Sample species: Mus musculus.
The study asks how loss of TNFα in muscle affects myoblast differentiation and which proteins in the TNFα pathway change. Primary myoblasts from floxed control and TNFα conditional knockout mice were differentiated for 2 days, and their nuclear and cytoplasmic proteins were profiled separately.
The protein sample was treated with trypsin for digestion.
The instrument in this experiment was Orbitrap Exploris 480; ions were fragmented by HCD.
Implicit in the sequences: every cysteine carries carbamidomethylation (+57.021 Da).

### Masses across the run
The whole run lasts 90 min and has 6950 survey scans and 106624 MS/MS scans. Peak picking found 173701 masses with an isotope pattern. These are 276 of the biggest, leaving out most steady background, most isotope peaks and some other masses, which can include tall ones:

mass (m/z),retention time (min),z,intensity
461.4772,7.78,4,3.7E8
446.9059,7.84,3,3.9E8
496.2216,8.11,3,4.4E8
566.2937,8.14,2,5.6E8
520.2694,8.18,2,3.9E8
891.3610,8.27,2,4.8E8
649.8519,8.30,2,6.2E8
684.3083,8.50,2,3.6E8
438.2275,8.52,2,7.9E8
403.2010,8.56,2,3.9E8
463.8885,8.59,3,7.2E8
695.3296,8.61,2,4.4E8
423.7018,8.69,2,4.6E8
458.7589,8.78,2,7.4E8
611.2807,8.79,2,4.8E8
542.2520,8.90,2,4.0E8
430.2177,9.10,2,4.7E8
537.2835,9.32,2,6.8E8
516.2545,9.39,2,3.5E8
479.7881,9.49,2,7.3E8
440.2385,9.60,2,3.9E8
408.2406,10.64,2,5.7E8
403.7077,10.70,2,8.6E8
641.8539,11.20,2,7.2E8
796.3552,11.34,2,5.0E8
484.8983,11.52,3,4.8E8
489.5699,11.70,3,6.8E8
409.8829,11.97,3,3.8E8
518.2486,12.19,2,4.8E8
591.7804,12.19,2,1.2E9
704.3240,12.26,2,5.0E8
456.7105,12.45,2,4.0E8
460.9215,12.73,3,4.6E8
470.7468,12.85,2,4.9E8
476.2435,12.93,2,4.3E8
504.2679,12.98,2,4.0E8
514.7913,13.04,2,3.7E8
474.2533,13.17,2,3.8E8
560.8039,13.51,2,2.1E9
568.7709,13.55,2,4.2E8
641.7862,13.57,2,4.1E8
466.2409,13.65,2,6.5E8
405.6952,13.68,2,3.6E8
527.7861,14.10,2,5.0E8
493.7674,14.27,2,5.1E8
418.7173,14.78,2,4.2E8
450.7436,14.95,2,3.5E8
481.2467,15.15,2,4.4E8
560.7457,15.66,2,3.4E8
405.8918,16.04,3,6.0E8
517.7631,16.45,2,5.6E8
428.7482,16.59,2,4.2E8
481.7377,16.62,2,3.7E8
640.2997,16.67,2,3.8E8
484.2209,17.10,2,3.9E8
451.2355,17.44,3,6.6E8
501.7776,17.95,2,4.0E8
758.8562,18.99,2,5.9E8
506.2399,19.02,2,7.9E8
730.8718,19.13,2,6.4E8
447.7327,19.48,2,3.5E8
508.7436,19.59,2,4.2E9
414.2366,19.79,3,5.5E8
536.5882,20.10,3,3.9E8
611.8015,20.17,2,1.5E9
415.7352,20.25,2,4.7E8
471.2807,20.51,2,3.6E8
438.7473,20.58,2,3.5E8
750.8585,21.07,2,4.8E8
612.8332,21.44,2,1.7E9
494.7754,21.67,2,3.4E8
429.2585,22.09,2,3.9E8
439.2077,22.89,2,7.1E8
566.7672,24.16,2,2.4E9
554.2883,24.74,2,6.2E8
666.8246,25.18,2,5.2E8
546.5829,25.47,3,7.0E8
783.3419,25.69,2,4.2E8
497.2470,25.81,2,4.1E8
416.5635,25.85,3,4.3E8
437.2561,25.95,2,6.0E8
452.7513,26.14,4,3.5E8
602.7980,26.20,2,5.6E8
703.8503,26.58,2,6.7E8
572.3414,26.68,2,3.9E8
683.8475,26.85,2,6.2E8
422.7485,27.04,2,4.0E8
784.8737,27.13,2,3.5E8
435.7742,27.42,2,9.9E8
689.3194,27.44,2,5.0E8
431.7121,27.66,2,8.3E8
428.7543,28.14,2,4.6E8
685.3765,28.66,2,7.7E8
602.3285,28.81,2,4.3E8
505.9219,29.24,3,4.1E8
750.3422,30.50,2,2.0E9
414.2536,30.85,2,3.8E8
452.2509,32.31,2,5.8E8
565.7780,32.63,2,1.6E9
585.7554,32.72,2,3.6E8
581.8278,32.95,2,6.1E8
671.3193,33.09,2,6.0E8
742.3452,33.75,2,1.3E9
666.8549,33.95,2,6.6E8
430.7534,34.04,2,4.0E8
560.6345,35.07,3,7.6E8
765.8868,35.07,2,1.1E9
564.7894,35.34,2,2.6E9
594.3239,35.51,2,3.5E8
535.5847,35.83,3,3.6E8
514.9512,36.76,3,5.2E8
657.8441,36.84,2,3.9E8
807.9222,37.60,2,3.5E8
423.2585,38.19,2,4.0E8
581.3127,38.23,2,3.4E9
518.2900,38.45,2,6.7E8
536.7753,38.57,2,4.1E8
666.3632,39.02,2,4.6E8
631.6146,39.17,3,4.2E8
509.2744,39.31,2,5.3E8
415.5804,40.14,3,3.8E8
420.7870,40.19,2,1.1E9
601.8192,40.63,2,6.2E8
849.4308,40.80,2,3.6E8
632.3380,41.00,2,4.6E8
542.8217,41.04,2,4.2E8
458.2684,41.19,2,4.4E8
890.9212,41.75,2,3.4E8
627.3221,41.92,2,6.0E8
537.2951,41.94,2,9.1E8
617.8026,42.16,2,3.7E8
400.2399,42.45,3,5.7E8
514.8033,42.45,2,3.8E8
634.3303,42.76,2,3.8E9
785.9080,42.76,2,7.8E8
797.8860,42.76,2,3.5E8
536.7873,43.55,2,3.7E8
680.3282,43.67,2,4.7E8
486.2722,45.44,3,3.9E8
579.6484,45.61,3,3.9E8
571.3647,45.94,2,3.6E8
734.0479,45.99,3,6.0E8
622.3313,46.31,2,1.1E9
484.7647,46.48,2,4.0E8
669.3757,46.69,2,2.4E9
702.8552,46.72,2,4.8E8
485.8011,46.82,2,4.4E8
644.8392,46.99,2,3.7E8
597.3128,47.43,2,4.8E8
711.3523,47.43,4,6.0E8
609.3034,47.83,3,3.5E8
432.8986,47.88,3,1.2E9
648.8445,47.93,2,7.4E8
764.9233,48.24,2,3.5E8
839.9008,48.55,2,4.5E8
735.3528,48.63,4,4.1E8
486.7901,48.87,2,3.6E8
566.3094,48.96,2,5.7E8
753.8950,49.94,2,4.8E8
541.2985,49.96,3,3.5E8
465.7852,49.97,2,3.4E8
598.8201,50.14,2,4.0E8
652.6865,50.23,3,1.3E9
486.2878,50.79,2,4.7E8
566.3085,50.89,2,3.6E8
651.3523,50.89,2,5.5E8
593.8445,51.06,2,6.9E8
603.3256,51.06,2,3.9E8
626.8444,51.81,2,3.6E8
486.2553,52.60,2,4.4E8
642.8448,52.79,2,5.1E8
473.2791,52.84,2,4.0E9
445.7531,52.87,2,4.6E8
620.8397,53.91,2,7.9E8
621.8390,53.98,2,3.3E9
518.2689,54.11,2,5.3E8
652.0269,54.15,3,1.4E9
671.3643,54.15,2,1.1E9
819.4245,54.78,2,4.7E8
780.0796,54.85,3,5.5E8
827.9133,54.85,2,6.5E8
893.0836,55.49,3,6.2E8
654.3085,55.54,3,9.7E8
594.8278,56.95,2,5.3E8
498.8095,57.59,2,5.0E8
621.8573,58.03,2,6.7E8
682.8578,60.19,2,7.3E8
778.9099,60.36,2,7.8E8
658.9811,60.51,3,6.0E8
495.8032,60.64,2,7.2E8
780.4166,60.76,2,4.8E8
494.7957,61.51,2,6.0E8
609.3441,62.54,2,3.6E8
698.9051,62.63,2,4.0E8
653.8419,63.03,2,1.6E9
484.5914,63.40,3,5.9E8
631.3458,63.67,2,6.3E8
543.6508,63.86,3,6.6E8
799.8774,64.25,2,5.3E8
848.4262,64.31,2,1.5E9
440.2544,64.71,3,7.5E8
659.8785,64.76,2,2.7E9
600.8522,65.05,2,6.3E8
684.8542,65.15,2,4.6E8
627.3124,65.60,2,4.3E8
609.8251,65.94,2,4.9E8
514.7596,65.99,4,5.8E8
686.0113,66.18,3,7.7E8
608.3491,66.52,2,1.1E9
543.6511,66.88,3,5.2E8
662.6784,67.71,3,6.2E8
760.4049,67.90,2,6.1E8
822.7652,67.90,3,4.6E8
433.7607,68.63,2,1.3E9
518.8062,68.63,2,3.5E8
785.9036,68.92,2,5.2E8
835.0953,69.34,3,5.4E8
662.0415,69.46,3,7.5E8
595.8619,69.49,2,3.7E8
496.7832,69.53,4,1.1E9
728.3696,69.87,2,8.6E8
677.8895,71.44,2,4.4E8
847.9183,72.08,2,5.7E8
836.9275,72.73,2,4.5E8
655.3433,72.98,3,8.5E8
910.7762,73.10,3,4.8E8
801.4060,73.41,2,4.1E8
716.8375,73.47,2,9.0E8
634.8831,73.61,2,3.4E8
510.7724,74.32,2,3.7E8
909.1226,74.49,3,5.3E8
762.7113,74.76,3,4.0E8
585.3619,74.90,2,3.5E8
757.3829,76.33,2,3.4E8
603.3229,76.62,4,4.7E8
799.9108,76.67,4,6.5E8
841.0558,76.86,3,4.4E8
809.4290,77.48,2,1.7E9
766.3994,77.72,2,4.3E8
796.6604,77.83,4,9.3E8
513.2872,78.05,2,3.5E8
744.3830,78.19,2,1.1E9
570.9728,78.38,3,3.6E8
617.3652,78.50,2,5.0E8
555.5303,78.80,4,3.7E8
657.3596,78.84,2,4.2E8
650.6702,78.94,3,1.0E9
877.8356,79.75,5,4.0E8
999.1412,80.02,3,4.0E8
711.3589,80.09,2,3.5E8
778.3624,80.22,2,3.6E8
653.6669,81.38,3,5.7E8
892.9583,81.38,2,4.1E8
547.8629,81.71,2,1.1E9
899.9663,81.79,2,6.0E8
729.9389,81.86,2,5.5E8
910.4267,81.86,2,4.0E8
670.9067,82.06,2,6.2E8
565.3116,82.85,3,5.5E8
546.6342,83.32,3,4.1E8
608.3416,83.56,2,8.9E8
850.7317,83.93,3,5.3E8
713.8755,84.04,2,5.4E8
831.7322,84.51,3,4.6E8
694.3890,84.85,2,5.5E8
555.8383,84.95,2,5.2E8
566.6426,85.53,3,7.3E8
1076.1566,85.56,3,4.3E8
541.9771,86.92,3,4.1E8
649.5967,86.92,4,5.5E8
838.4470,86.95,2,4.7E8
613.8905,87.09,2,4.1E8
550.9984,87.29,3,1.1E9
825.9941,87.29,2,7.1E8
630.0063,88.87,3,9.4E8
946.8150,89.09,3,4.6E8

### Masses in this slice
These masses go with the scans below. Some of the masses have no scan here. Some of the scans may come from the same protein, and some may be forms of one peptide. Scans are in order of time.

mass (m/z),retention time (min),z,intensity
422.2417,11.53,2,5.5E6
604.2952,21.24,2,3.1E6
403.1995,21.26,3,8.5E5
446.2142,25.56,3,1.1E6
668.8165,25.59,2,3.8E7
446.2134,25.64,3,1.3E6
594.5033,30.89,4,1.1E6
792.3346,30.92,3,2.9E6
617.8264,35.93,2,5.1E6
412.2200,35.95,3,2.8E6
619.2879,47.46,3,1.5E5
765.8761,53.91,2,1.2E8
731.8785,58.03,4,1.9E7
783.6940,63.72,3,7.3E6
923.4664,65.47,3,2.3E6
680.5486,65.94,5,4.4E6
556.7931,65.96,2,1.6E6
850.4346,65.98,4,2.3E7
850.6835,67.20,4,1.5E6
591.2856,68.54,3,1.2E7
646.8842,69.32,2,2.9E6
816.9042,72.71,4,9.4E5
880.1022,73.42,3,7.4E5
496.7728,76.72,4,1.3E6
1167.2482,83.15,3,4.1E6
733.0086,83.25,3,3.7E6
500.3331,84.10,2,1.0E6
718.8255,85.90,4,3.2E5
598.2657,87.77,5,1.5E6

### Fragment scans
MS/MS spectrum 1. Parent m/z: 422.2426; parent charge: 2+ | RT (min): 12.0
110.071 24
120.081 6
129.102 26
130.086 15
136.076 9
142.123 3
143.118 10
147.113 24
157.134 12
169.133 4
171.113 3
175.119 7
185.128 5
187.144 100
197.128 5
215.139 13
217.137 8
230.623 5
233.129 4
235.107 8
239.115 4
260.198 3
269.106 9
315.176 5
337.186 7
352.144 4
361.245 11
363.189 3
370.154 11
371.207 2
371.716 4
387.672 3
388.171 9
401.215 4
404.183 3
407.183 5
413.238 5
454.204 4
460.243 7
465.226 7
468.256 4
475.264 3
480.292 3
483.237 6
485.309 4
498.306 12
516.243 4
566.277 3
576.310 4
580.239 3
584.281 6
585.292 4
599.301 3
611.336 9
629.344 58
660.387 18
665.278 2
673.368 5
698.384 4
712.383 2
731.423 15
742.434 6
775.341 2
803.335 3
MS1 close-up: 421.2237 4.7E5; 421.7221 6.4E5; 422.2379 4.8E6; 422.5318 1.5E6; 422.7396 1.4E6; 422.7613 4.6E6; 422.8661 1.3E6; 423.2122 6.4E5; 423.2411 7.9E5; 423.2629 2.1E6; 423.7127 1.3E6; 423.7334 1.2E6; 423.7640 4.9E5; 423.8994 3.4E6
Leading candidate: TIMHTIK
Assignment confidence: firm
Protein: FK506-binding protein 15 (Fkbp15, Q6P9Q6)
Peak labels:
187.144 → a2
629.344 → y5
129.102 → y1-H2O
147.113 → y1
110.071 → Imm-H
130.086 → y1-NH3
215.139 → b2
498.306 → y4
361.245 → y3
370.154 → int. MHT
269.106 → int. MH
611.336 → y5-H2O
465.226 → b4-H2O
742.434 → y6
584.281 → b5
483.237 → b4
315.176 → y5^2+
413.238 → p-H2O^2+
197.128 → b2-H2O
239.115 → int. HT
352.144 → int. MHT-H2O
371.716 → y6^2+
480.292 → y4-H2O
566.277 → b5-H2O
260.198 → y2

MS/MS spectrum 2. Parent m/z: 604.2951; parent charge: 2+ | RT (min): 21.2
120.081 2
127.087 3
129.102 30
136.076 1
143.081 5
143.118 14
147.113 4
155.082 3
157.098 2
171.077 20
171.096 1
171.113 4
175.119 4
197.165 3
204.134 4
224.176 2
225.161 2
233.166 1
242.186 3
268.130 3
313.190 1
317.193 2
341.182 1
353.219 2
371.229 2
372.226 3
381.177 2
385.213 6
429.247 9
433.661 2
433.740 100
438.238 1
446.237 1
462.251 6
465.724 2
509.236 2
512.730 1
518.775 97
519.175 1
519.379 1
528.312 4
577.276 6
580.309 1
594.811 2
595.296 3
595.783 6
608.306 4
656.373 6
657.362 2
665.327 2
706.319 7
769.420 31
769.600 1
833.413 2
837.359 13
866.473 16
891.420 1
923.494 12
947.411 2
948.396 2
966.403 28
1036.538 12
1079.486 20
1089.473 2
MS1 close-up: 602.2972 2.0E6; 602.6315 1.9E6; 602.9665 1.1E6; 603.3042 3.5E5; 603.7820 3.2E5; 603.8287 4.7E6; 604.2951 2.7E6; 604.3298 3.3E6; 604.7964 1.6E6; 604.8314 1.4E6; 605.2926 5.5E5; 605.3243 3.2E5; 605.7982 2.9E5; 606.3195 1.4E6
Leading candidate: KLEMEMEAAR
Assignment confidence: firm
Protein: Non-POU domain-containing octamer-binding protein (Nono, Q99K48)
Peak labels:
966.403 → y8
1079.486 → y9
837.359 → y7
706.319 → y6
595.783 → p-NH3^2+
577.276 → y5
175.119 → y1
242.186 → b2
948.396 → y8-H2O
317.193 → y3
353.219 → b3-H2O
224.176 → b2-H2O
371.229 → b3
225.161 → b2-NH3
446.237 → y4

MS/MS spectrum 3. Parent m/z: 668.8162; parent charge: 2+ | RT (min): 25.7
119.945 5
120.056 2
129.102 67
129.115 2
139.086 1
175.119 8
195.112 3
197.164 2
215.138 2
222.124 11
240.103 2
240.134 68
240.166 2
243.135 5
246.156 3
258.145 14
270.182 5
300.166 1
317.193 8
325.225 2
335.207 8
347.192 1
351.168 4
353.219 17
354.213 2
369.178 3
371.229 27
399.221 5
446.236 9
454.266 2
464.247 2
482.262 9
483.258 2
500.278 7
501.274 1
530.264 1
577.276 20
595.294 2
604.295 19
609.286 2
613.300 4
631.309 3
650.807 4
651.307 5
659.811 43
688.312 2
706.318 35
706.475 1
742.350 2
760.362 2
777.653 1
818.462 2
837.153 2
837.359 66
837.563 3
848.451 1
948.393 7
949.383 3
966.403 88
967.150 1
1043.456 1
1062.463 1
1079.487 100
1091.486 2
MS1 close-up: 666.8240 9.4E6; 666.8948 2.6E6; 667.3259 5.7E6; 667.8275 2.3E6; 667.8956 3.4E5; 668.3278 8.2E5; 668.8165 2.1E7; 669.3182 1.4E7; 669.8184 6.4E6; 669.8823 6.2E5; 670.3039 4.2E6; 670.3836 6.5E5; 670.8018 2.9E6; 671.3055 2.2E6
Against scan 2, the neutral mass is about 129.04 Da heavier. Recurring here: scan 2's y1, y3, y4, y5, y6, y7, y8 and y9. Moved by the same mass: that scan's b2 to 371.229 (b3 here).
Leading candidate: EKLEMEMEAAR
Assignment confidence: firm
Protein: Non-POU domain-containing octamer-binding protein (Nono, Q99K48)
Peak labels:
1079.487 → y9
966.403 → y8
240.134 → b2-H2O
837.359 → y7
659.811 → p-H2O^2+
706.318 → y6
371.229 → b3
577.276 → y5
604.295 → y10^2+
353.219 → b3-H2O
258.145 → b2
482.262 → b4-H2O
446.236 → y4
317.193 → y3
175.119 → y1
948.393 → y8-H2O
243.135 → int. LE
613.300 → b5-H2O
246.156 → y2
949.383 → y8-NH3
631.309 → b5
688.312 → y6-H2O
129.115 → Imm-R
215.138 → int. LE-CO
1091.486 → b9
760.362 → b6
742.350 → b6-H2O
595.294 → y10-H2O^2+
300.166 → y3-NH3
1062.463 → y9-NH3

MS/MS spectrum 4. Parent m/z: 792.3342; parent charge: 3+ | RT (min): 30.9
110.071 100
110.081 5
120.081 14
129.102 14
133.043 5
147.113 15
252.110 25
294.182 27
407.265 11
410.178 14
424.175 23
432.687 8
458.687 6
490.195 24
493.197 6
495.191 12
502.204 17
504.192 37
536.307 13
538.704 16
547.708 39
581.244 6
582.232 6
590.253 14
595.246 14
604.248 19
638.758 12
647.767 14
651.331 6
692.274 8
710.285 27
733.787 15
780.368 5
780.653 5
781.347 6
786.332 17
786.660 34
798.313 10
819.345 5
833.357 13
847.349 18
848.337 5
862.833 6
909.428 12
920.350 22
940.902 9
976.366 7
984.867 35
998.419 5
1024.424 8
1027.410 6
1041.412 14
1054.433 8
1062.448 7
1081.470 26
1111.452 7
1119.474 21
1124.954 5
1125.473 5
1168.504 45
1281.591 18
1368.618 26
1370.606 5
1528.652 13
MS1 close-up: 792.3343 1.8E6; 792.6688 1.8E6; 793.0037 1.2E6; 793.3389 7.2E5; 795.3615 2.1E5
Leading candidate: HNQDSQHCSLSGDEEDELFK
Assignment confidence: firm
Protein: FK506-binding protein 15 (Fkbp15, Q6P9Q6)
Peak labels:
110.071 → Imm-H
1168.504 → y10
547.708 → b9^2+
504.192 → b8^2+
984.867 → b17^2+
786.660 → p-NH3^3+
710.285 → b6
294.182 → y2
1081.470 → y9
1368.618 → y12
252.110 → b2
424.175 → b7^2+
920.350 → b16^2+
1119.474 → y19^2+
604.248 → b10^2+
847.349 → b7
1281.591 → y11
786.332 → p-H2O^3+
538.704 → b9-H2O^2+
147.113 → y1
733.787 → b13^2+
129.102 → y1-H2O
1041.412 → b18^2+
120.081 → Imm-F
595.246 → b10-H2O^2+
647.767 → b11^2+
833.357 → y14^2+
536.307 → y4
1528.652 → y13
638.758 → b11-H2O^2+
495.191 → b4
909.428 → y7
407.265 → y3
798.313 → b14^2+
940.902 → y16^2+
692.274 → b6-H2O
1062.448 → y18^2+
976.366 → b17-NH3^2+
582.232 → b5
862.833 → b15^2+
651.331 → y5
133.043 → Imm-C(cam)
998.419 → y17^2+
819.345 → a7

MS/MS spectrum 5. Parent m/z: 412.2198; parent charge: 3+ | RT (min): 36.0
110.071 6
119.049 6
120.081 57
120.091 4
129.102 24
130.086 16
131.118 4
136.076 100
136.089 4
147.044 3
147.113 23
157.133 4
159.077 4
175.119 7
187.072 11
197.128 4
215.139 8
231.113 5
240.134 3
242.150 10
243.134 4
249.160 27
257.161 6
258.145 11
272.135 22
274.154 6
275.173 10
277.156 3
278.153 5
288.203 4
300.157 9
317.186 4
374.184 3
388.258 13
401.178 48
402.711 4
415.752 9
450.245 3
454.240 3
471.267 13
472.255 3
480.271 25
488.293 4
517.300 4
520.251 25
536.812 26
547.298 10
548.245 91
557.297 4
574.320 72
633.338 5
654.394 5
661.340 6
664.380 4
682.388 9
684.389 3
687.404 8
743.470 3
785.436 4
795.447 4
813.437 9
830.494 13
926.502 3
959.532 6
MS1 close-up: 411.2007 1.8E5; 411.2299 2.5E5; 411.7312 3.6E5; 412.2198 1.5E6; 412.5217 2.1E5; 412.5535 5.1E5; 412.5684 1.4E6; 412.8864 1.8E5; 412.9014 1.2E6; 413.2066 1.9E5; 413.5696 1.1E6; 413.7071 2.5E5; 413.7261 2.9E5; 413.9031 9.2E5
Leading candidate: RN[Deamidated]EFLGELQK
Assignment confidence: firm
Protein: Septin-11 (Septin11, Q8C1B7) (or a close relative)
Peak labels:
548.245 → b4
574.320 → y5
120.081 → Imm-F
401.178 → b3
520.251 → a4
129.102 → y1-H2O
147.113 → y1
272.135 → b2
130.086 → y1-NH3
388.258 → y3
258.145 → y2-NH3
187.072 → int. GE
242.150 → int. LQ
275.173 → y2
300.157 → int. LGE
215.139 → int. EL-CO
687.404 → y6
661.340 → b5
257.161 → y2-H2O
633.338 → a5
517.300 → y4
159.077 → int. GE-CO
557.297 → y5-NH3
243.134 → int. EL

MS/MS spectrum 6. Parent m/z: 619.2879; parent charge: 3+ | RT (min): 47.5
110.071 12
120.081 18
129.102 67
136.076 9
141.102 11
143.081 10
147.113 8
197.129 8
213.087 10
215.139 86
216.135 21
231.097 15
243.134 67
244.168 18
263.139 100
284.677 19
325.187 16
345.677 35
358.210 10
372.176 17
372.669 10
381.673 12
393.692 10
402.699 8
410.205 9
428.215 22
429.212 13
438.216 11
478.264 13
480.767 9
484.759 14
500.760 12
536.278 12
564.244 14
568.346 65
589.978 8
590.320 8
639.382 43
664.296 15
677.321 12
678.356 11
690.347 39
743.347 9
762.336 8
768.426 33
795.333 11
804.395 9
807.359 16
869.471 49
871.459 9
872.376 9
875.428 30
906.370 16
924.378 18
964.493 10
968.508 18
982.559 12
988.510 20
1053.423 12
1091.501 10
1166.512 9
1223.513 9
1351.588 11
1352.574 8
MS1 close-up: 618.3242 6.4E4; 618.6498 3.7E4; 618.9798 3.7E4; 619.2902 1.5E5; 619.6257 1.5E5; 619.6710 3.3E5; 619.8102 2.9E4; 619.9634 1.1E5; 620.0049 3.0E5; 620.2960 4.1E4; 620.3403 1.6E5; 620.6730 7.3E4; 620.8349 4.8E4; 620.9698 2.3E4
Leading candidate: LEEMGFKDTDPDSKPF
Assignment confidence: good
Protein: Septin-11 (Septin11, Q8C1B7) (or a close relative)
Peak labels:
263.139 → y2
215.139 → a2
243.134 → b2
690.347 → y6
345.677 → y6^2+
428.215 → int. PDSK
120.081 → Imm-F
372.176 → b3
807.359 → y14^2+
478.264 → y4
677.321 → y12^2+
1166.512 → b10

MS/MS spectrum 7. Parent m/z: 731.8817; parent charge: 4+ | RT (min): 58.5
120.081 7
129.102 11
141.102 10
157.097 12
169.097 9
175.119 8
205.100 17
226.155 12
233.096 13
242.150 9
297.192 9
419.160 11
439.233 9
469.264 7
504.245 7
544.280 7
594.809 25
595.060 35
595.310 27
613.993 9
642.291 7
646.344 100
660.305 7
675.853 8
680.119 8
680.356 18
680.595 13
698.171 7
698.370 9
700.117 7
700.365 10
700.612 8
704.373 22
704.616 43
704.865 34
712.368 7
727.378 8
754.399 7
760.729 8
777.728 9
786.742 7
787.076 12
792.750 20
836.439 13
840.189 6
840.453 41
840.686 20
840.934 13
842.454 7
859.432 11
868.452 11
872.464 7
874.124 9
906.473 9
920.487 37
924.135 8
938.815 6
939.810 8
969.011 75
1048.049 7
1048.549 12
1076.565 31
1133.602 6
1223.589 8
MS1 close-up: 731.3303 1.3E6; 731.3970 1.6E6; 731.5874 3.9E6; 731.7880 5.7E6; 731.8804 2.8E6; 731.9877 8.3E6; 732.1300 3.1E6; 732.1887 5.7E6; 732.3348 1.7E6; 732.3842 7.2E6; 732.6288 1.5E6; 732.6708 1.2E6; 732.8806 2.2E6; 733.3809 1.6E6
Leading candidate: TMEGIGAIGGTPPAFNRPAPGAEFAPNKR
Assignment confidence: good
Protein: Non-POU domain-containing octamer-binding protein (Nono, Q99K48)
Peak labels:
646.344 → y18^3+
969.011 → y18^2+
920.487 → y17^2+
1076.565 → y21^2+
205.100 → a2
233.096 → b2
836.439 → y15^2+
1048.549 → y20^2+ 13C
419.160 → b4
613.993 → y17^3+
242.150 → int. IGA
175.119 → y1
727.378 → p-H2O^4+
120.081 → Imm-F
642.291 → b7-H2O
660.305 → b7
754.399 → y14-NH3^2+
1048.049 → y20^2+

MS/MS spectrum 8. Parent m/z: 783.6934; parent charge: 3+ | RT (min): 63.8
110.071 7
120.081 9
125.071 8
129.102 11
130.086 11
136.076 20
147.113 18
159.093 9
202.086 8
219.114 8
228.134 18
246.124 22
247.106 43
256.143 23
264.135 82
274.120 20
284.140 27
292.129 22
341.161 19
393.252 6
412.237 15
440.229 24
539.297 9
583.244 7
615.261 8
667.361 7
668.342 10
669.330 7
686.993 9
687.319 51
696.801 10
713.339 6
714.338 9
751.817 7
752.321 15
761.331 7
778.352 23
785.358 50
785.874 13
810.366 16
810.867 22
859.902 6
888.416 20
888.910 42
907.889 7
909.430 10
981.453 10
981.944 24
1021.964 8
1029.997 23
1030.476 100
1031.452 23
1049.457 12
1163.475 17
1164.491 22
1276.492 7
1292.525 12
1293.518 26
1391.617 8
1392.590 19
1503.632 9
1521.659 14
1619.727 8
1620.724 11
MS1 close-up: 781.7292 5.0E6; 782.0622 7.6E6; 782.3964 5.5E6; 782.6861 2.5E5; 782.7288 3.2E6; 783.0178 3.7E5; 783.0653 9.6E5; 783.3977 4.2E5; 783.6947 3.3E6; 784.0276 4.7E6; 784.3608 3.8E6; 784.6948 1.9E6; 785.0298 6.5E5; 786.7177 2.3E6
Leading candidate: QYPWGVVQVENEN[Deamidated]HCDFVK
Assignment confidence: fair
Competing matches: QYPWGVVQVEN[Deamidated]ENHCDFVK (speculative)
Protein: Septin-11 (Septin11, Q8C1B7) (or a close relative)
Peak labels (best match):
264.135 → a2
440.229 → int. PWGV
292.129 → b2
136.076 → Imm-Y
274.120 → b2-H2O
341.161 → int. PWG
147.113 → y1
1163.475 → y9
1049.457 → y8
1292.525 → y10
129.102 → y1-H2O
130.086 → y1-NH3
539.297 → int. PWGVV
159.093 → Imm-W
120.081 → Imm-F
714.338 → b6-NH3
1391.617 → y11
615.261 → b5-NH3
751.817 → y12-NH3^2+
667.361 → int. PWGVVQ
110.071 → Imm-H
713.339 → b6-H2O
393.252 → y3

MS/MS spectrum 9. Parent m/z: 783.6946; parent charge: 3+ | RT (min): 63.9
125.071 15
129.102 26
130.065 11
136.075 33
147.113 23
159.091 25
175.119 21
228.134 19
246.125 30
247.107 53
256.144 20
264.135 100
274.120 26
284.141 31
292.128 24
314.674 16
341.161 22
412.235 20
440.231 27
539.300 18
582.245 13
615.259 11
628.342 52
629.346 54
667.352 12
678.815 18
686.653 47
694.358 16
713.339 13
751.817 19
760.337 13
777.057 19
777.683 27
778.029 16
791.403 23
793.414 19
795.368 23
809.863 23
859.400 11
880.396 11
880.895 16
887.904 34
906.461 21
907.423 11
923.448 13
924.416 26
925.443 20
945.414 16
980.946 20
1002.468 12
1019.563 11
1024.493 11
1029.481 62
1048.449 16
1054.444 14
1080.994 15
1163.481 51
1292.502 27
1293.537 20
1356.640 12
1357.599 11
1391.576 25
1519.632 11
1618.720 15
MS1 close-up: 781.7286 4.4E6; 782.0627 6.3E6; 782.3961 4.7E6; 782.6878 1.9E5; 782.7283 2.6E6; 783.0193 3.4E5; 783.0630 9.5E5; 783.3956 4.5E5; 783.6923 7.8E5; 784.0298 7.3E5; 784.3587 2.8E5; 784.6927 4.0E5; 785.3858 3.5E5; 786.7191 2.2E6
Leading candidate: QYPWGVVQVEN[Deamidated]ENHCDFVK
Assignment confidence: good
Competing matches: QYPWGVVQVENEN[Deamidated]HCDFVK (speculative)
Protein: Septin-11 (Septin11, Q8C1B7) (or a close relative)
Peak labels (best match):
264.135 → a2
1029.481 → y17^2+
1163.481 → y9
686.653 → y17^3+
887.904 → y15^2+
136.075 → Imm-Y
284.141 → int. PW
246.125 → y4-NH3^2+
1292.502 → y10
440.231 → int. PWGV
777.683 → p-H2O^3+
274.120 → b2-H2O
129.102 → y1-H2O
159.091 → Imm-W
1391.576 → y11
292.128 → b2
809.863 → y13^2+
147.113 → y1
341.161 → int. PWG
256.144 → int. PW-CO
980.946 → y16^2+
228.134 → int. VQ
751.817 → y12-NH3^2+
539.300 → int. PWGVV
1048.449 → y8
778.029 → p-NH3^3+
1618.720 → y13
582.245 → y9^2+
760.337 → y12^2+
713.339 → b6-H2O
667.352 → int. PWGVVQ
1519.632 → y12
615.259 → b5-NH3
859.400 → y14^2+

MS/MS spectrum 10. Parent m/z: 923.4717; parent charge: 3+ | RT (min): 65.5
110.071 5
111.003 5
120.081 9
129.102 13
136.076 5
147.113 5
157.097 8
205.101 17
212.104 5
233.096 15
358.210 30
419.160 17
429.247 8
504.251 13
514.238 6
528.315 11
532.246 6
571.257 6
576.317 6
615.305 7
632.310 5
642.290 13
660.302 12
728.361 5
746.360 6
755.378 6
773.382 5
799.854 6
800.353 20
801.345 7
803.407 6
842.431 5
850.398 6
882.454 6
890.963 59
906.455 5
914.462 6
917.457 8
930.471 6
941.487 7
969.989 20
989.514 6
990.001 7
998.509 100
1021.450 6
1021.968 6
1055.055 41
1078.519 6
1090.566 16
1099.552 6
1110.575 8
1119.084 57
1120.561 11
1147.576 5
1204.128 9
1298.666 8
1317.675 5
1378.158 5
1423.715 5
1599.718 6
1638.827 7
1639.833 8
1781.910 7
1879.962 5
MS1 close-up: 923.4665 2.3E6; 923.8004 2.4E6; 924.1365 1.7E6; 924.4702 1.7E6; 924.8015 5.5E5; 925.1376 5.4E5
Against scan 7, the neutral mass is about 156.10 Da lighter. The peaks in common include that scan's b2, b4 and b7. Moved by the same mass, divided by the ion's charge: that scan's y17^2+ to 842.431 (y16^2+ here), y18^2+ to 890.963 (y17^2+ here), y20^2+ to 969.989 (y19^2+ here), y21^2+ to 998.509 (y20^2+ here).
Leading candidate: TMEGIGAIGGTPPAFNRPAPGAEFAPNK
Assignment confidence: firm
Protein: Non-POU domain-containing octamer-binding protein (Nono, Q99K48)
Peak labels:
998.509 → y20^2+
890.963 → y17^2+
1119.084 → y23^2+
1055.055 → y21^2+
358.210 → y3
969.989 → y19^2+
419.160 → b4
205.101 → a2
1090.566 → y22^2+
233.096 → b2
642.290 → b7-H2O
129.102 → y1-H2O
504.251 → a5
660.302 → b7
1204.128 → y25^2+
120.081 → Imm-F
429.247 → y4
1110.575 → y23-NH3^2+
917.457 → p-H2O^3+
941.487 → y18^2+
990.001 → y20-NH3^2+
882.454 → y17-NH3^2+
576.317 → y5
571.257 → b6-H2O
532.246 → b5
930.471 → y9
514.238 → b5-H2O
755.378 → b8-H2O
147.113 → y1
632.310 → a7
212.104 → int. PN
773.382 → b8
842.431 → y16^2+

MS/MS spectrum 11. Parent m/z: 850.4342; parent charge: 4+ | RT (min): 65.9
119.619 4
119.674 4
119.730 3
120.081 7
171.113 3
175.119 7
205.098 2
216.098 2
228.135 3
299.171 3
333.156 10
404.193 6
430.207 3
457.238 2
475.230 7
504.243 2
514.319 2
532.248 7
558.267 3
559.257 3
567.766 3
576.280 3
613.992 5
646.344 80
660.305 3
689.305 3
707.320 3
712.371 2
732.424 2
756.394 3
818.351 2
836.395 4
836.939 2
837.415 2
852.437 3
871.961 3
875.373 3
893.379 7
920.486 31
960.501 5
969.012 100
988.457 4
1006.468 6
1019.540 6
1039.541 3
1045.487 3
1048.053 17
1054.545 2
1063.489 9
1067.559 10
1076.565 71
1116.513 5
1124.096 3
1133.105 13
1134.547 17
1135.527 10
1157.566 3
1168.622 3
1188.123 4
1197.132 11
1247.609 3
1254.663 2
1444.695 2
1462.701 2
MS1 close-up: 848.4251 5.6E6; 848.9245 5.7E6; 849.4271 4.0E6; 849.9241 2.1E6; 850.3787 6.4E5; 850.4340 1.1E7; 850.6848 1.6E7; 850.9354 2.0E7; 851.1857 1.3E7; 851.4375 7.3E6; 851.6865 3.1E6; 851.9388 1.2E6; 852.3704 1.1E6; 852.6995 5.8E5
Against scan 7, the neutral mass is about 474.21 Da heavier. Shared peaks include scan 7's y1, y17^2+, y17^3+, y18^2+, y18^3+, y20^2+ and y21^2+. Moved by the same mass: scan 7's b2 to 707.320 (b7 here), b4 to 893.379 (b9 here).
Leading candidate: FGQAATMEGIGAIGGTPPAFNRPAPGAEFAPNKR
Assignment confidence: firm
Protein: Non-POU domain-containing octamer-binding protein (Nono, Q99K48)
Peak labels:
969.012 → y18^2+
646.344 → y18^3+
1076.565 → y21^2+
920.486 → y17^2+
1048.053 → y20^2+
1133.105 → y22^2+
1197.132 → y24^2+
1067.559 → y21-H2O^2+
333.156 → b3
1063.489 → b11
120.081 → Imm-F
893.379 → b9
175.119 → y1
475.230 → b5
1019.540 → y19^2+
1006.468 → b10
404.193 → b4
960.501 → y18-NH3^2+
1116.513 → b12-H2O
613.992 → y17^3+
988.457 → b10-H2O
1188.123 → y24-H2O^2+
299.171 → int. GIGA
689.305 → b7-H2O
1039.541 → y20-NH3^2+
576.280 → b6
558.267 → b6-H2O
871.961 → y16^2+
559.257 → b6-NH3
1247.609 → b13
1168.622 → y23^2+
430.207 → int. PAFN
707.320 → b7
875.373 → b9-H2O
171.113 → int. GI
1124.096 → y22-H2O^2+
1045.487 → b11-H2O
228.135 → int. GIG
732.424 → y6
205.098 → b2
216.098 → int. GGT
1462.701 → b16
1254.663 → y12
1444.695 → b16-H2O
818.351 → b8-H2O

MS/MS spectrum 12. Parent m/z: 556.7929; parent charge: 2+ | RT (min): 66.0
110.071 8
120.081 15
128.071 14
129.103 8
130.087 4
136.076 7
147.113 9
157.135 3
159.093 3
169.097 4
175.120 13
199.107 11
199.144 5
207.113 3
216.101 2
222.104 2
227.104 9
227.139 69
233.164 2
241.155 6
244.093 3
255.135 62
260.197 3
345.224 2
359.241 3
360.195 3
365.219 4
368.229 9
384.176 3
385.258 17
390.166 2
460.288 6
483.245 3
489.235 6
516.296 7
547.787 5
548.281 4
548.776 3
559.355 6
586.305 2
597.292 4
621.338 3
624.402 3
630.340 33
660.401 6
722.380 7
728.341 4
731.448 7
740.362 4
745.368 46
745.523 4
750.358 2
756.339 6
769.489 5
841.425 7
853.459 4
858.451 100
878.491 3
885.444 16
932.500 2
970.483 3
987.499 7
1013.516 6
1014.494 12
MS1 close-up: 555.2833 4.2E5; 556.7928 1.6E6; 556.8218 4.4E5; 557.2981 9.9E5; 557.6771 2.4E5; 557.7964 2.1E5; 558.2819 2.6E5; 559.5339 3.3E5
Leading candidate: [Delta:H(2)C(2)]-VELDNMPLR
Assignment confidence: fair
Protein: Non-POU domain-containing octamer-binding protein (Nono, Q99K48), if the peptide is right
Peak labels:
858.451 → y7
227.139 → a2
255.135 → b2
745.368 → y6
630.340 → y5
385.258 → y3
175.120 → y1
368.229 → y3-NH3
516.296 → y4
987.499 → y8
841.425 → y7-NH3
547.787 → p-H2O^2+
728.341 → b6
597.292 → b5
548.281 → p-NH3^2+
970.483 → y8-NH3
483.245 → b4

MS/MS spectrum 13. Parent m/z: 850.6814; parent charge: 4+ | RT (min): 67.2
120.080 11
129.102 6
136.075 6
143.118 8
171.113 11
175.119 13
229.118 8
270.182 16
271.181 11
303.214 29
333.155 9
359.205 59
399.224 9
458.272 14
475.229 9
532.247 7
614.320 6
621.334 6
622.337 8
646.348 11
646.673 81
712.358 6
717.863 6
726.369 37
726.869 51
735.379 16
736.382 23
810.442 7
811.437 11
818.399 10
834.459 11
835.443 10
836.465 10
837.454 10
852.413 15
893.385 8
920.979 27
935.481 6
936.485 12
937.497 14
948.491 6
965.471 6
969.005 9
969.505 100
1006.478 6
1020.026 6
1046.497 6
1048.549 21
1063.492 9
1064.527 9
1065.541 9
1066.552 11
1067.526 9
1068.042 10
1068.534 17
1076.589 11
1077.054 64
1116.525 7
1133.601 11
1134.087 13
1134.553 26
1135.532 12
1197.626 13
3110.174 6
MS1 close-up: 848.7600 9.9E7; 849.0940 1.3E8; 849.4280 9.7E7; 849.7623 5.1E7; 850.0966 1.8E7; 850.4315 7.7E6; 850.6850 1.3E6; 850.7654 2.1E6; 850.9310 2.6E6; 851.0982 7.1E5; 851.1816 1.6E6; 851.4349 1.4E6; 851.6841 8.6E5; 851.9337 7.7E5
Leading candidate: FGQAATMEGIGAIGGTPPAFNRPAPGAEFAPN[Deamidated]KR
Assignment confidence: speculative
Competing matches: FGQAATMEGIGAIGGTPPAFN[Deamidated]RPAPGAEFAPNKR (speculative)
Protein: Non-POU domain-containing octamer-binding protein (Nono, Q99K48), if the peptide is right
Peak labels (best match):
969.505 → y18^2+
646.673 → y18^3+
1077.054 → y21^2+
303.214 → y2
920.979 → y17^2+
1048.549 → y20^2+
1068.534 → y21-NH3^2+
1197.626 → y24^2+
175.119 → y1
1133.601 → y22^2+
171.113 → int. GI
120.080 → Imm-F
1068.042 → y21-H2O^2+
333.155 → b3
475.229 → b5
1063.492 → b11
1064.527 → b22-NH3^2+
893.385 → b9
143.118 → int. GI-CO
1116.525 → b12-H2O
614.320 → y17^3+
1006.478 → b10
1020.026 → y19^2+

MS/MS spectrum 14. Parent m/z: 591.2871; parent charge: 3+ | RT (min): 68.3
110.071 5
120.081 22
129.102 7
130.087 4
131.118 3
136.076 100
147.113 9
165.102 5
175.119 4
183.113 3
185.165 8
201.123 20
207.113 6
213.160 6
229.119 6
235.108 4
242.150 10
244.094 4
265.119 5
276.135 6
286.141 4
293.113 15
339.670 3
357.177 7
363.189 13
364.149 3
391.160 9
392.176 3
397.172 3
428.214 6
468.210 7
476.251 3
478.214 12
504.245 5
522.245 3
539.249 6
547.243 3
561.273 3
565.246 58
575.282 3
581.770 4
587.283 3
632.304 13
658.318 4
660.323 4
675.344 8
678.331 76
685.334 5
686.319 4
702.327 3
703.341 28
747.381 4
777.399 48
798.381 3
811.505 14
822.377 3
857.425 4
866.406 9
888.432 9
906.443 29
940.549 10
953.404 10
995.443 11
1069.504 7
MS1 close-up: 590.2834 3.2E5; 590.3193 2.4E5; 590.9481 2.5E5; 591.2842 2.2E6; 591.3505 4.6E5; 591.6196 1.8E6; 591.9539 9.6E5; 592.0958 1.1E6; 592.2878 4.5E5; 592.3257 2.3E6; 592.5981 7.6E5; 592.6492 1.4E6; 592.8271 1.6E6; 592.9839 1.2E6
Leading candidate: FQDLGAAYEVLSDSEK
Assignment confidence: firm
Protein: DnaJ homolog subfamily B member 11 (Dnajb11, Q99KV1)
Peak labels:
136.076 → Imm-Y
678.331 → y6
565.246 → y5
777.399 → y7
906.443 → y8
703.341 → b7
120.081 → Imm-F
201.123 → int. LS
293.113 → int. YE
632.304 → b6
363.189 → y3
478.214 → y4
995.443 → b9
242.150 → int. LGA
866.406 → b8
147.113 → y1
888.432 → y8-H2O
391.160 → b3
185.165 → int. VL-CO
675.344 → a7
129.102 → y1-H2O
357.177 → int. QDL
1069.504 → y9
207.113 → int. AY-CO
213.160 → int. VL
276.135 → b2
229.119 → int. DL
685.334 → b7-H2O
265.119 → int. YE-CO
504.245 → b4
686.319 → b7-NH3
660.323 → y6-H2O
244.094 → int. QD
286.141 → int. DLG
130.087 → y1-NH3
235.108 → int. AY
339.670 → y6^2+
183.113 → int. LS-H2O
476.251 → a4
364.149 → int. AYE

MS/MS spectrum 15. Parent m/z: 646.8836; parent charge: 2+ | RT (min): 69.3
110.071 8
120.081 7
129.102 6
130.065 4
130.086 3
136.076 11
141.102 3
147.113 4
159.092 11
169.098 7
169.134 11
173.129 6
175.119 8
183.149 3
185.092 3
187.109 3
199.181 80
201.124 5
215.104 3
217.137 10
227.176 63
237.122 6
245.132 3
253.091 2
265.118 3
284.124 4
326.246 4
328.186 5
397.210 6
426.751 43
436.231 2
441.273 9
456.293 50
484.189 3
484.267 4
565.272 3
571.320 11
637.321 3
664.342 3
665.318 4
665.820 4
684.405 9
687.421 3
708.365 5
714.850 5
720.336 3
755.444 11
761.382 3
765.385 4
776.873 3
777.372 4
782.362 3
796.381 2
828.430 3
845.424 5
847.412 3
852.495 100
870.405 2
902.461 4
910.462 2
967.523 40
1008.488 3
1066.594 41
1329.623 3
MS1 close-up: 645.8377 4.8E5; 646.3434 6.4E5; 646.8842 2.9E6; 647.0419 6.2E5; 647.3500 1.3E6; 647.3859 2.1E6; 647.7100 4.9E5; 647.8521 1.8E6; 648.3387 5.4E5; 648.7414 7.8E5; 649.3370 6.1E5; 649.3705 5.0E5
Leading candidate: LIVDPALDPALR
Assignment confidence: firm
Protein: Histone-lysine N-methyltransferase SETD1A (Setd1a, E9PYH6)
Peak labels:
852.495 → y8
199.181 → a2
227.176 → b2
456.293 → y4
426.751 → y8^2+
1066.594 → y10
967.523 → y9
571.320 → y5
755.444 → y7
441.273 → b4
684.405 → y6
175.119 → y1
169.098 → int. PA
397.210 → int. DPAL
328.186 → int. IVD
326.246 → b3
284.124 → int. DPA
484.267 → y9^2+
215.104 → int. VD
187.109 → int. VD-CO
141.102 → int. PA-CO

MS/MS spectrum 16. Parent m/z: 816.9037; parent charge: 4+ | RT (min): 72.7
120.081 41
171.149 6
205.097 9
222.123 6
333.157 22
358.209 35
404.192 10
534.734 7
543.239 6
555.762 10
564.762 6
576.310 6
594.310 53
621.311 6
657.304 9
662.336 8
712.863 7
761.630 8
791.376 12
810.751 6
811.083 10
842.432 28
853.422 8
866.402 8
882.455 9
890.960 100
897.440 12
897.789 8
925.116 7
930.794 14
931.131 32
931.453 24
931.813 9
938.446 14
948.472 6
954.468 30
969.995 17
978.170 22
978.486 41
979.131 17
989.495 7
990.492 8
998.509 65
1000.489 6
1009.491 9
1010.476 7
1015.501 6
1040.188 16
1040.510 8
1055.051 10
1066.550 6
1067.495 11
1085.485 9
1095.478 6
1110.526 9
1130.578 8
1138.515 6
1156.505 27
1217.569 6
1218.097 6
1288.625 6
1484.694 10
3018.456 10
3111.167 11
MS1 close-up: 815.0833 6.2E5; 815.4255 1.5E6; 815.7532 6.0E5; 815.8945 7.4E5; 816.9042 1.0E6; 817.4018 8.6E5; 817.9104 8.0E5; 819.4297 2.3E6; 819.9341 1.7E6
Leading candidate: FGQAATMEGIGAIGGTPPAFNRPAPGAEFAPNK and a sodium ion in place of a proton (+21.982 Da), position not fixed by the fragments
Assignment confidence: tentative
Protein: Non-POU domain-containing octamer-binding protein (Nono, Q99K48), if the peptide is right
Peak labels:
890.960 → y17^2+
998.509 → y20^2+
594.310 → y17^3+
120.081 → Imm-F
358.209 → y3
931.131 → y28^3+ 13C
954.468 → y29^3+
842.432 → y16^2+
1156.505 → b12
333.157 → b3
969.995 → y19^2+
930.794 → y28^3+
1484.694 → b16
404.192 → b4
1055.051 → y21^2+
205.097 → b2
1085.485 → b11
882.455 → y17-NH3^2+
853.422 → y26^3+
989.495 → y20-H2O^2+
1138.515 → b12-H2O
576.310 → y5

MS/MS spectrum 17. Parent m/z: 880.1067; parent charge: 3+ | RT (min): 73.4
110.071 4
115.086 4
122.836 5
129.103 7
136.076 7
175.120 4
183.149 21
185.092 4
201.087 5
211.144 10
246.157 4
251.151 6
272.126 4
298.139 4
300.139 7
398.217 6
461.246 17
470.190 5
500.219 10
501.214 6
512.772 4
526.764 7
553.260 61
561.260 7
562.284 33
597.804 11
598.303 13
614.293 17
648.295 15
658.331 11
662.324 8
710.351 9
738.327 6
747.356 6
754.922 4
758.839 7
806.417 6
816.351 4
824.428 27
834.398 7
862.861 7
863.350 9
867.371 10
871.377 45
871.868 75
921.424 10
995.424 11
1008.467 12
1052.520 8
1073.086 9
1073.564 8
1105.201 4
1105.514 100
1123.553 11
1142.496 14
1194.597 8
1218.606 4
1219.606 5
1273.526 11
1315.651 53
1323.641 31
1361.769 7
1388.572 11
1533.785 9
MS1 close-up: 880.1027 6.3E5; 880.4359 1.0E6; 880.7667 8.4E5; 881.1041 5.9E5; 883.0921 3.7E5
Leading candidate: EAYHLPLPMAAEPLPSSSVSGEEAR
Assignment confidence: good
Protein: Histone-lysine N-methyltransferase SETD1A (Setd1a, E9PYH6)
Peak labels:
1105.514 → y11
553.260 → y11^2+
1315.651 → y13
562.284 → b10^2+
1323.641 → b12
824.428 → b7
183.149 → int. LP-CO
614.293 → b5
461.246 → b8^2+
648.295 → y6
598.303 → b11^2+ 13C
1008.467 → y10
658.331 → y13^2+
597.804 → b11^2+
1123.553 → b10
211.144 → int. LP
921.424 → y9
500.219 → int. PMAAE
1533.785 → b14
662.324 → b12^2+
1194.597 → b11
1052.520 → b9
834.398 → y8
300.139 → int. PMA
136.076 → Imm-Y
526.764 → b9^2+
561.260 → y5
501.214 → b4
251.151 → int. HL
747.356 → y7
806.417 → b7-H2O
1219.606 → y23^2+
201.087 → b2
298.139 → int. AEP
185.092 → int. PS
1218.606 → y12
110.071 → Imm-H
175.120 → y1
272.126 → y5-H2O^2+
246.157 → y2

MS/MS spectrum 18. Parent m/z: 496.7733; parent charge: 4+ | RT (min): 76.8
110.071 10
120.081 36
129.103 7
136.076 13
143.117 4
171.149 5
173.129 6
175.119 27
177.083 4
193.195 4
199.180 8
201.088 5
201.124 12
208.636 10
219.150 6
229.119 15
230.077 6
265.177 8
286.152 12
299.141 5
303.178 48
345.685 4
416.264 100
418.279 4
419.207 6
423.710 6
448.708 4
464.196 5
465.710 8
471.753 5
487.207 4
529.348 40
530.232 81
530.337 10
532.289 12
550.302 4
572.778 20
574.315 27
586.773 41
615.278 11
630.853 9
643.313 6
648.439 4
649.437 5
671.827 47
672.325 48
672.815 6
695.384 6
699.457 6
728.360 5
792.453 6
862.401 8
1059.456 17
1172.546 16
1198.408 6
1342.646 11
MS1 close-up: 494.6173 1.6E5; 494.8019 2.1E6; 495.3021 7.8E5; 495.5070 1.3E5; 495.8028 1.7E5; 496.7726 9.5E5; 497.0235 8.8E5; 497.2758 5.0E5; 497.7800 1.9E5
Leading candidate: YYHLTHDELIGLLLQR
Assignment confidence: firm
Protein: Rab11 family-interacting protein 5 (Rab11fip5, Q8R361)
Peak labels:
416.264 → y3
530.232 → b8^2+
303.178 → y2
672.325 → b11^2+ 13C
671.827 → b11^2+
586.773 → b9^2+
529.348 → y4
175.119 → y1
1059.456 → b8
1172.546 → b9
136.076 → Imm-Y
286.152 → y2-NH3
1342.646 → b11
208.636 → y3^2+
110.071 → Imm-H
265.177 → y4^2+
465.710 → b7^2+
643.313 → b10^2+
699.457 → y6
728.360 → b12^2+
299.141 → a2
464.196 → b3

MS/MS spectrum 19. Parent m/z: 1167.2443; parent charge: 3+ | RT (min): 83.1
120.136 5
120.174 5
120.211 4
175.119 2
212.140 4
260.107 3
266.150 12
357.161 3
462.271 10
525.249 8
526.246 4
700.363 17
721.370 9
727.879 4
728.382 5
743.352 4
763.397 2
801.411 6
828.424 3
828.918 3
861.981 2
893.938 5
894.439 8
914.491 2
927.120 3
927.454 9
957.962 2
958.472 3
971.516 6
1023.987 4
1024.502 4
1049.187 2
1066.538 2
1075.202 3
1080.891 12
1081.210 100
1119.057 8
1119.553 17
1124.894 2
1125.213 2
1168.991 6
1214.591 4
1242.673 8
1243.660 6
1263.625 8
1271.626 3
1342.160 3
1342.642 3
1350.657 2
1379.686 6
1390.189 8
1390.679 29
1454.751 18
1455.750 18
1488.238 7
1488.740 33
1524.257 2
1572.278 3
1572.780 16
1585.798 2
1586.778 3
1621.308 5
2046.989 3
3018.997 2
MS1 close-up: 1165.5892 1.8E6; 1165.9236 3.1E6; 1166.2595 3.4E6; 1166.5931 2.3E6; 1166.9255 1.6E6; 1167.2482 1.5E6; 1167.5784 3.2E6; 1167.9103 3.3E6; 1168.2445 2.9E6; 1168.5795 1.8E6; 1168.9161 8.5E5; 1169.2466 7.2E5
Leading candidate: no peptide assigned

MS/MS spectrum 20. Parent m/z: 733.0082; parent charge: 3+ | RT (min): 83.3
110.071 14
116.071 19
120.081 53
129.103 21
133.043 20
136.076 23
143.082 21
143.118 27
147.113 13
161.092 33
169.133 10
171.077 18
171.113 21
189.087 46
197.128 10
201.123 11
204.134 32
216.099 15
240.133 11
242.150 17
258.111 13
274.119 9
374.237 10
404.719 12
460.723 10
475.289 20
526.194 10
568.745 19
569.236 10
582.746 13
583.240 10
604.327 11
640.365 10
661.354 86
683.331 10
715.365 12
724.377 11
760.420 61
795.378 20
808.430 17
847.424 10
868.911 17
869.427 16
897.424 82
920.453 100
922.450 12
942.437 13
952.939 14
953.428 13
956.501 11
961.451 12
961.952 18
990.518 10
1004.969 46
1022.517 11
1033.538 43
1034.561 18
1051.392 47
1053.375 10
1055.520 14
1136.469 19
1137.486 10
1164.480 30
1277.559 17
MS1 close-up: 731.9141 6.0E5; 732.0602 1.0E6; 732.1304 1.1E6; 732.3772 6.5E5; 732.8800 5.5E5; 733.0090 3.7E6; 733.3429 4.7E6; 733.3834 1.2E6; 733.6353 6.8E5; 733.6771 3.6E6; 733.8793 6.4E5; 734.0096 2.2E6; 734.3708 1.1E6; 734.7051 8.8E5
Leading candidate: none found

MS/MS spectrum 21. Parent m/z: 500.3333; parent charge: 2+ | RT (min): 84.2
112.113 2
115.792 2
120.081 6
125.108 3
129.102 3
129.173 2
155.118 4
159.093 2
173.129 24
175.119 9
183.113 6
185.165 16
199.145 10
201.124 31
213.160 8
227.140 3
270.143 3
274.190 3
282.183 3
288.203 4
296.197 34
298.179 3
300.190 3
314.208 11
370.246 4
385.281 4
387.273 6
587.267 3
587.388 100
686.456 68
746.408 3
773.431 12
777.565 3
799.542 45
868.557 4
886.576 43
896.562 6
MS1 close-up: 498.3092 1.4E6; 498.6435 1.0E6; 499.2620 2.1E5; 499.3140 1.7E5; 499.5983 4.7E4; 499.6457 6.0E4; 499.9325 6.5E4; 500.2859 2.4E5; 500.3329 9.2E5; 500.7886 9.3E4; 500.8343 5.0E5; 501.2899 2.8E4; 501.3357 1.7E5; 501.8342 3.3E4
Leading candidate: LSLVSLLVR
Assignment confidence: firm
Protein: RIKEN cDNA 2410002F23 gene (2410002F23Rik, Q3TE80)
Peak labels:
587.388 → y5
686.456 → y6
799.542 → y7
886.576 → y8
296.197 → b3-H2O
201.124 → b2
173.129 → a2
185.165 → int. LV-CO
314.208 → b3
175.119 → y1
213.160 → int. LV
183.113 → b2-H2O
387.273 → y3
370.246 → y3-NH3
868.557 → y8-H2O
274.190 → y2
300.190 → int. SLV
282.183 → int. SLV-H2O

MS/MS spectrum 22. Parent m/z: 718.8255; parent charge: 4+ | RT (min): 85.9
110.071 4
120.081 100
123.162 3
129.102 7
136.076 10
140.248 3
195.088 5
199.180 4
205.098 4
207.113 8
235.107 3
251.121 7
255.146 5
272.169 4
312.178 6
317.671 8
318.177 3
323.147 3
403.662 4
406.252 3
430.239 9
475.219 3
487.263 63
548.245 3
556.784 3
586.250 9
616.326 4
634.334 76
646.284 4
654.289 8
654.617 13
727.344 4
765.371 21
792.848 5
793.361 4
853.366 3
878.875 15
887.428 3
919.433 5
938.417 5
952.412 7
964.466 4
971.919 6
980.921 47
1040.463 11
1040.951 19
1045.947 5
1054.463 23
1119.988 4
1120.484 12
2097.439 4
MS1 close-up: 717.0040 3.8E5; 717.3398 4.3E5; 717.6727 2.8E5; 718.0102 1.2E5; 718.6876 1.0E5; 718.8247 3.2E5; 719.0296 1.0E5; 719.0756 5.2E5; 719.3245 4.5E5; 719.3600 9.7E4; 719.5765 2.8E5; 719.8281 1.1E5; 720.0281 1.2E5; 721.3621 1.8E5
Leading candidate: GHQSSHGDIFSHFFGDFGFMFGGTPR
Assignment confidence: good
Protein: DnaJ homolog subfamily B member 11 (Dnajb11, Q99KV1)
Peak labels:
120.081 → Imm-F
634.334 → y6
487.263 → y5
980.921 → b18^2+
1054.463 → b19^2+
765.371 → y7
878.875 → b16^2+
654.617 → b18^3+ 13C
430.239 → y4
586.250 → b16^3+
317.671 → y6^2+
654.289 → b18^3+
207.113 → y4-NH3^2+
952.412 → b17^2+
971.919 → b18-H2O^2+
195.088 → b2
792.848 → b14^2+
255.146 → y2-NH3
1045.947 → b19-NH3^2+
110.071 → Imm-H
1119.988 → b20^2+
205.098 → int. FG
616.326 → y6-H2O
403.662 → b8^2+
272.169 → y2
323.147 → b3
235.107 → int. FS

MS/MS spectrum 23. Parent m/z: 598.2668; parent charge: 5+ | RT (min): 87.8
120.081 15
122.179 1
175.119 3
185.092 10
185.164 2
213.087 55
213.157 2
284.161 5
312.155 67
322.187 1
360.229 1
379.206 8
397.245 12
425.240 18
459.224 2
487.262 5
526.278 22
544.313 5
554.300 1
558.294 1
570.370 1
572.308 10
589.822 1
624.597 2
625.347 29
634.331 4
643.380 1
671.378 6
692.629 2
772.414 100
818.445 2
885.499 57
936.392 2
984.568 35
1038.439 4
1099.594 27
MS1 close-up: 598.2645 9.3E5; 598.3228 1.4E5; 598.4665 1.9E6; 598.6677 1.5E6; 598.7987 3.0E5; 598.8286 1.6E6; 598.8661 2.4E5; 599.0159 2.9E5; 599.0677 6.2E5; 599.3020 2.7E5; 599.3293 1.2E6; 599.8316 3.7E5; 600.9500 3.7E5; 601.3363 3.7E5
Compared with scan 22, this peptide measures about 115.02 Da heavier. The peaks in common include that scan's y5 and y6. Shifted by that mass, divided by the ion's charge: scan 22's b16^2+ to 936.392 (b17^2+ here), b16^3+ to 624.597 (b17^3+ here), b18^2+ to 1038.439 (b19^2+ here), b18^3+ to 692.629 (b19^3+ here).
Leading candidate: DGHQSSHGDIFSHFFGDFGFMFGGTPR
Assignment confidence: tentative
Protein: DnaJ homolog subfamily B member 11 (Dnajb11, Q99KV1), if the peptide is right
Peak labels:
120.081 → Imm-F
487.262 → y5
1038.439 → b19^2+
634.331 → y6
175.119 → y1
692.629 → b19^3+
936.392 → b17^2+
624.597 → b17^3+

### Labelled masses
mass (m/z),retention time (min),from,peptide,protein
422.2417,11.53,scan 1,TIMHTIK,Fkbp15
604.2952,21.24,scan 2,KLEMEMEAAR,Nono
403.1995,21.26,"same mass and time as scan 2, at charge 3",KLEMEMEAAR,Nono
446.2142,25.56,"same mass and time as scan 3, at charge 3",EKLEMEMEAAR,Nono
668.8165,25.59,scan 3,EKLEMEMEAAR,Nono
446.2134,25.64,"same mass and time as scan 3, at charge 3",EKLEMEMEAAR,Nono
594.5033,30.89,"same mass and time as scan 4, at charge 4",HNQDSQHCSLSGDEEDELFK,Fkbp15
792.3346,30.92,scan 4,HNQDSQHCSLSGDEEDELFK,Fkbp15
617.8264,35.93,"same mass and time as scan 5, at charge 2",RN[Deamidated]EFLGELQK,Septin11 (or a close relative)
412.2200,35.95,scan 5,RN[Deamidated]EFLGELQK,Septin11 (or a close relative)
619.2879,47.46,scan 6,LEEMGFKDTDPDSKPF,Septin11 (or a close relative)
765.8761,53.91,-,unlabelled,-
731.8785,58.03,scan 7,TMEGIGAIGGTPPAFNRPAPGAEFAPNKR,Nono
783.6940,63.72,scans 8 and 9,QYPWGVVQVEN[Deamidated]ENHCDFVK (site uncertain),Septin11 (or a close relative)
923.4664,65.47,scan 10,TMEGIGAIGGTPPAFNRPAPGAEFAPNK,Nono
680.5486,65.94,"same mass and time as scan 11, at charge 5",FGQAATMEGIGAIGGTPPAFNRPAPGAEFAPNKR,Nono
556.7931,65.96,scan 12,[Delta:H(2)C(2)]-VELDNMPLR (uncertain),"Nono, if the peptide is right"
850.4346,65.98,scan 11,FGQAATMEGIGAIGGTPPAFNRPAPGAEFAPNKR,Nono
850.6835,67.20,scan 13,FGQAATMEGIGAIGGTPPAFNRPAPGAEFAPN[Deamidated]KR (only a guess),"Nono, if the peptide is right"
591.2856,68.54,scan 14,FQDLGAAYEVLSDSEK,Dnajb11
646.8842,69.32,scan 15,LIVDPALDPALR,Setd1a
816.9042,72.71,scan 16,FGQAATMEGIGAIGGTPPAFNRPAPGAEFAPNK + a sodium ion in place of a proton (+21.982 Da) (site open) (only a guess),"Nono, if the peptide is right"
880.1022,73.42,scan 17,EAYHLPLPMAAEPLPSSSVSGEEAR,Setd1a
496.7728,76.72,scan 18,YYHLTHDELIGLLLQR,Rab11fip5
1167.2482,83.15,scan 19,unlabelled,-
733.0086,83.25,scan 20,unlabelled,-
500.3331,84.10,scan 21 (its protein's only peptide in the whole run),LSLVSLLVR,RIKEN cDNA 2410002F23 gene (Q3TE80) (rests on one peptide)
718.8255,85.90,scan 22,GHQSSHGDIFSHFFGDFGFMFGGTPR,Dnajb11
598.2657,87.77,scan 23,DGHQSSHGDIFSHFFGDFGFMFGGTPR (uncertain),"Dnajb11, if the peptide is right"

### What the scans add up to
- Scans 1 and 4: 2 peptides of FK506-binding protein 15 (Fkbp15, Q6P9Q6). These scans cover residues 912-918 and 1149-1168 of its 1216 residues.
- Scans 2, 3, 7, 10 and 11: 5 peptides of Non-POU domain-containing octamer-binding protein (Nono, Q99K48). These scans cover residues 296-306 and 437-470 of its 473 residues. Scans 12, 13 and 16 may belong here too.
- Scans 5, 6, 8 and 9: 3 peptides of Septin-11 (Septin11, Q8C1B7). These scans cover residues 254-272, 302-317 and 327-336 of its 431 residues. Each could also come from a close relative.
- Scans 14 and 22: 2 peptides of DnaJ homolog subfamily B member 11 (Dnajb11, Q99KV1). These scans cover residues 67-82 and 97-122 of its 358 residues. Scan 23 may belong here too.
- Scans 15 and 17: 2 peptides of Histone-lysine N-methyltransferase SETD1A (Setd1a, E9PYH6). These scans cover residues 22-33 and 761-785 of its 1716 residues.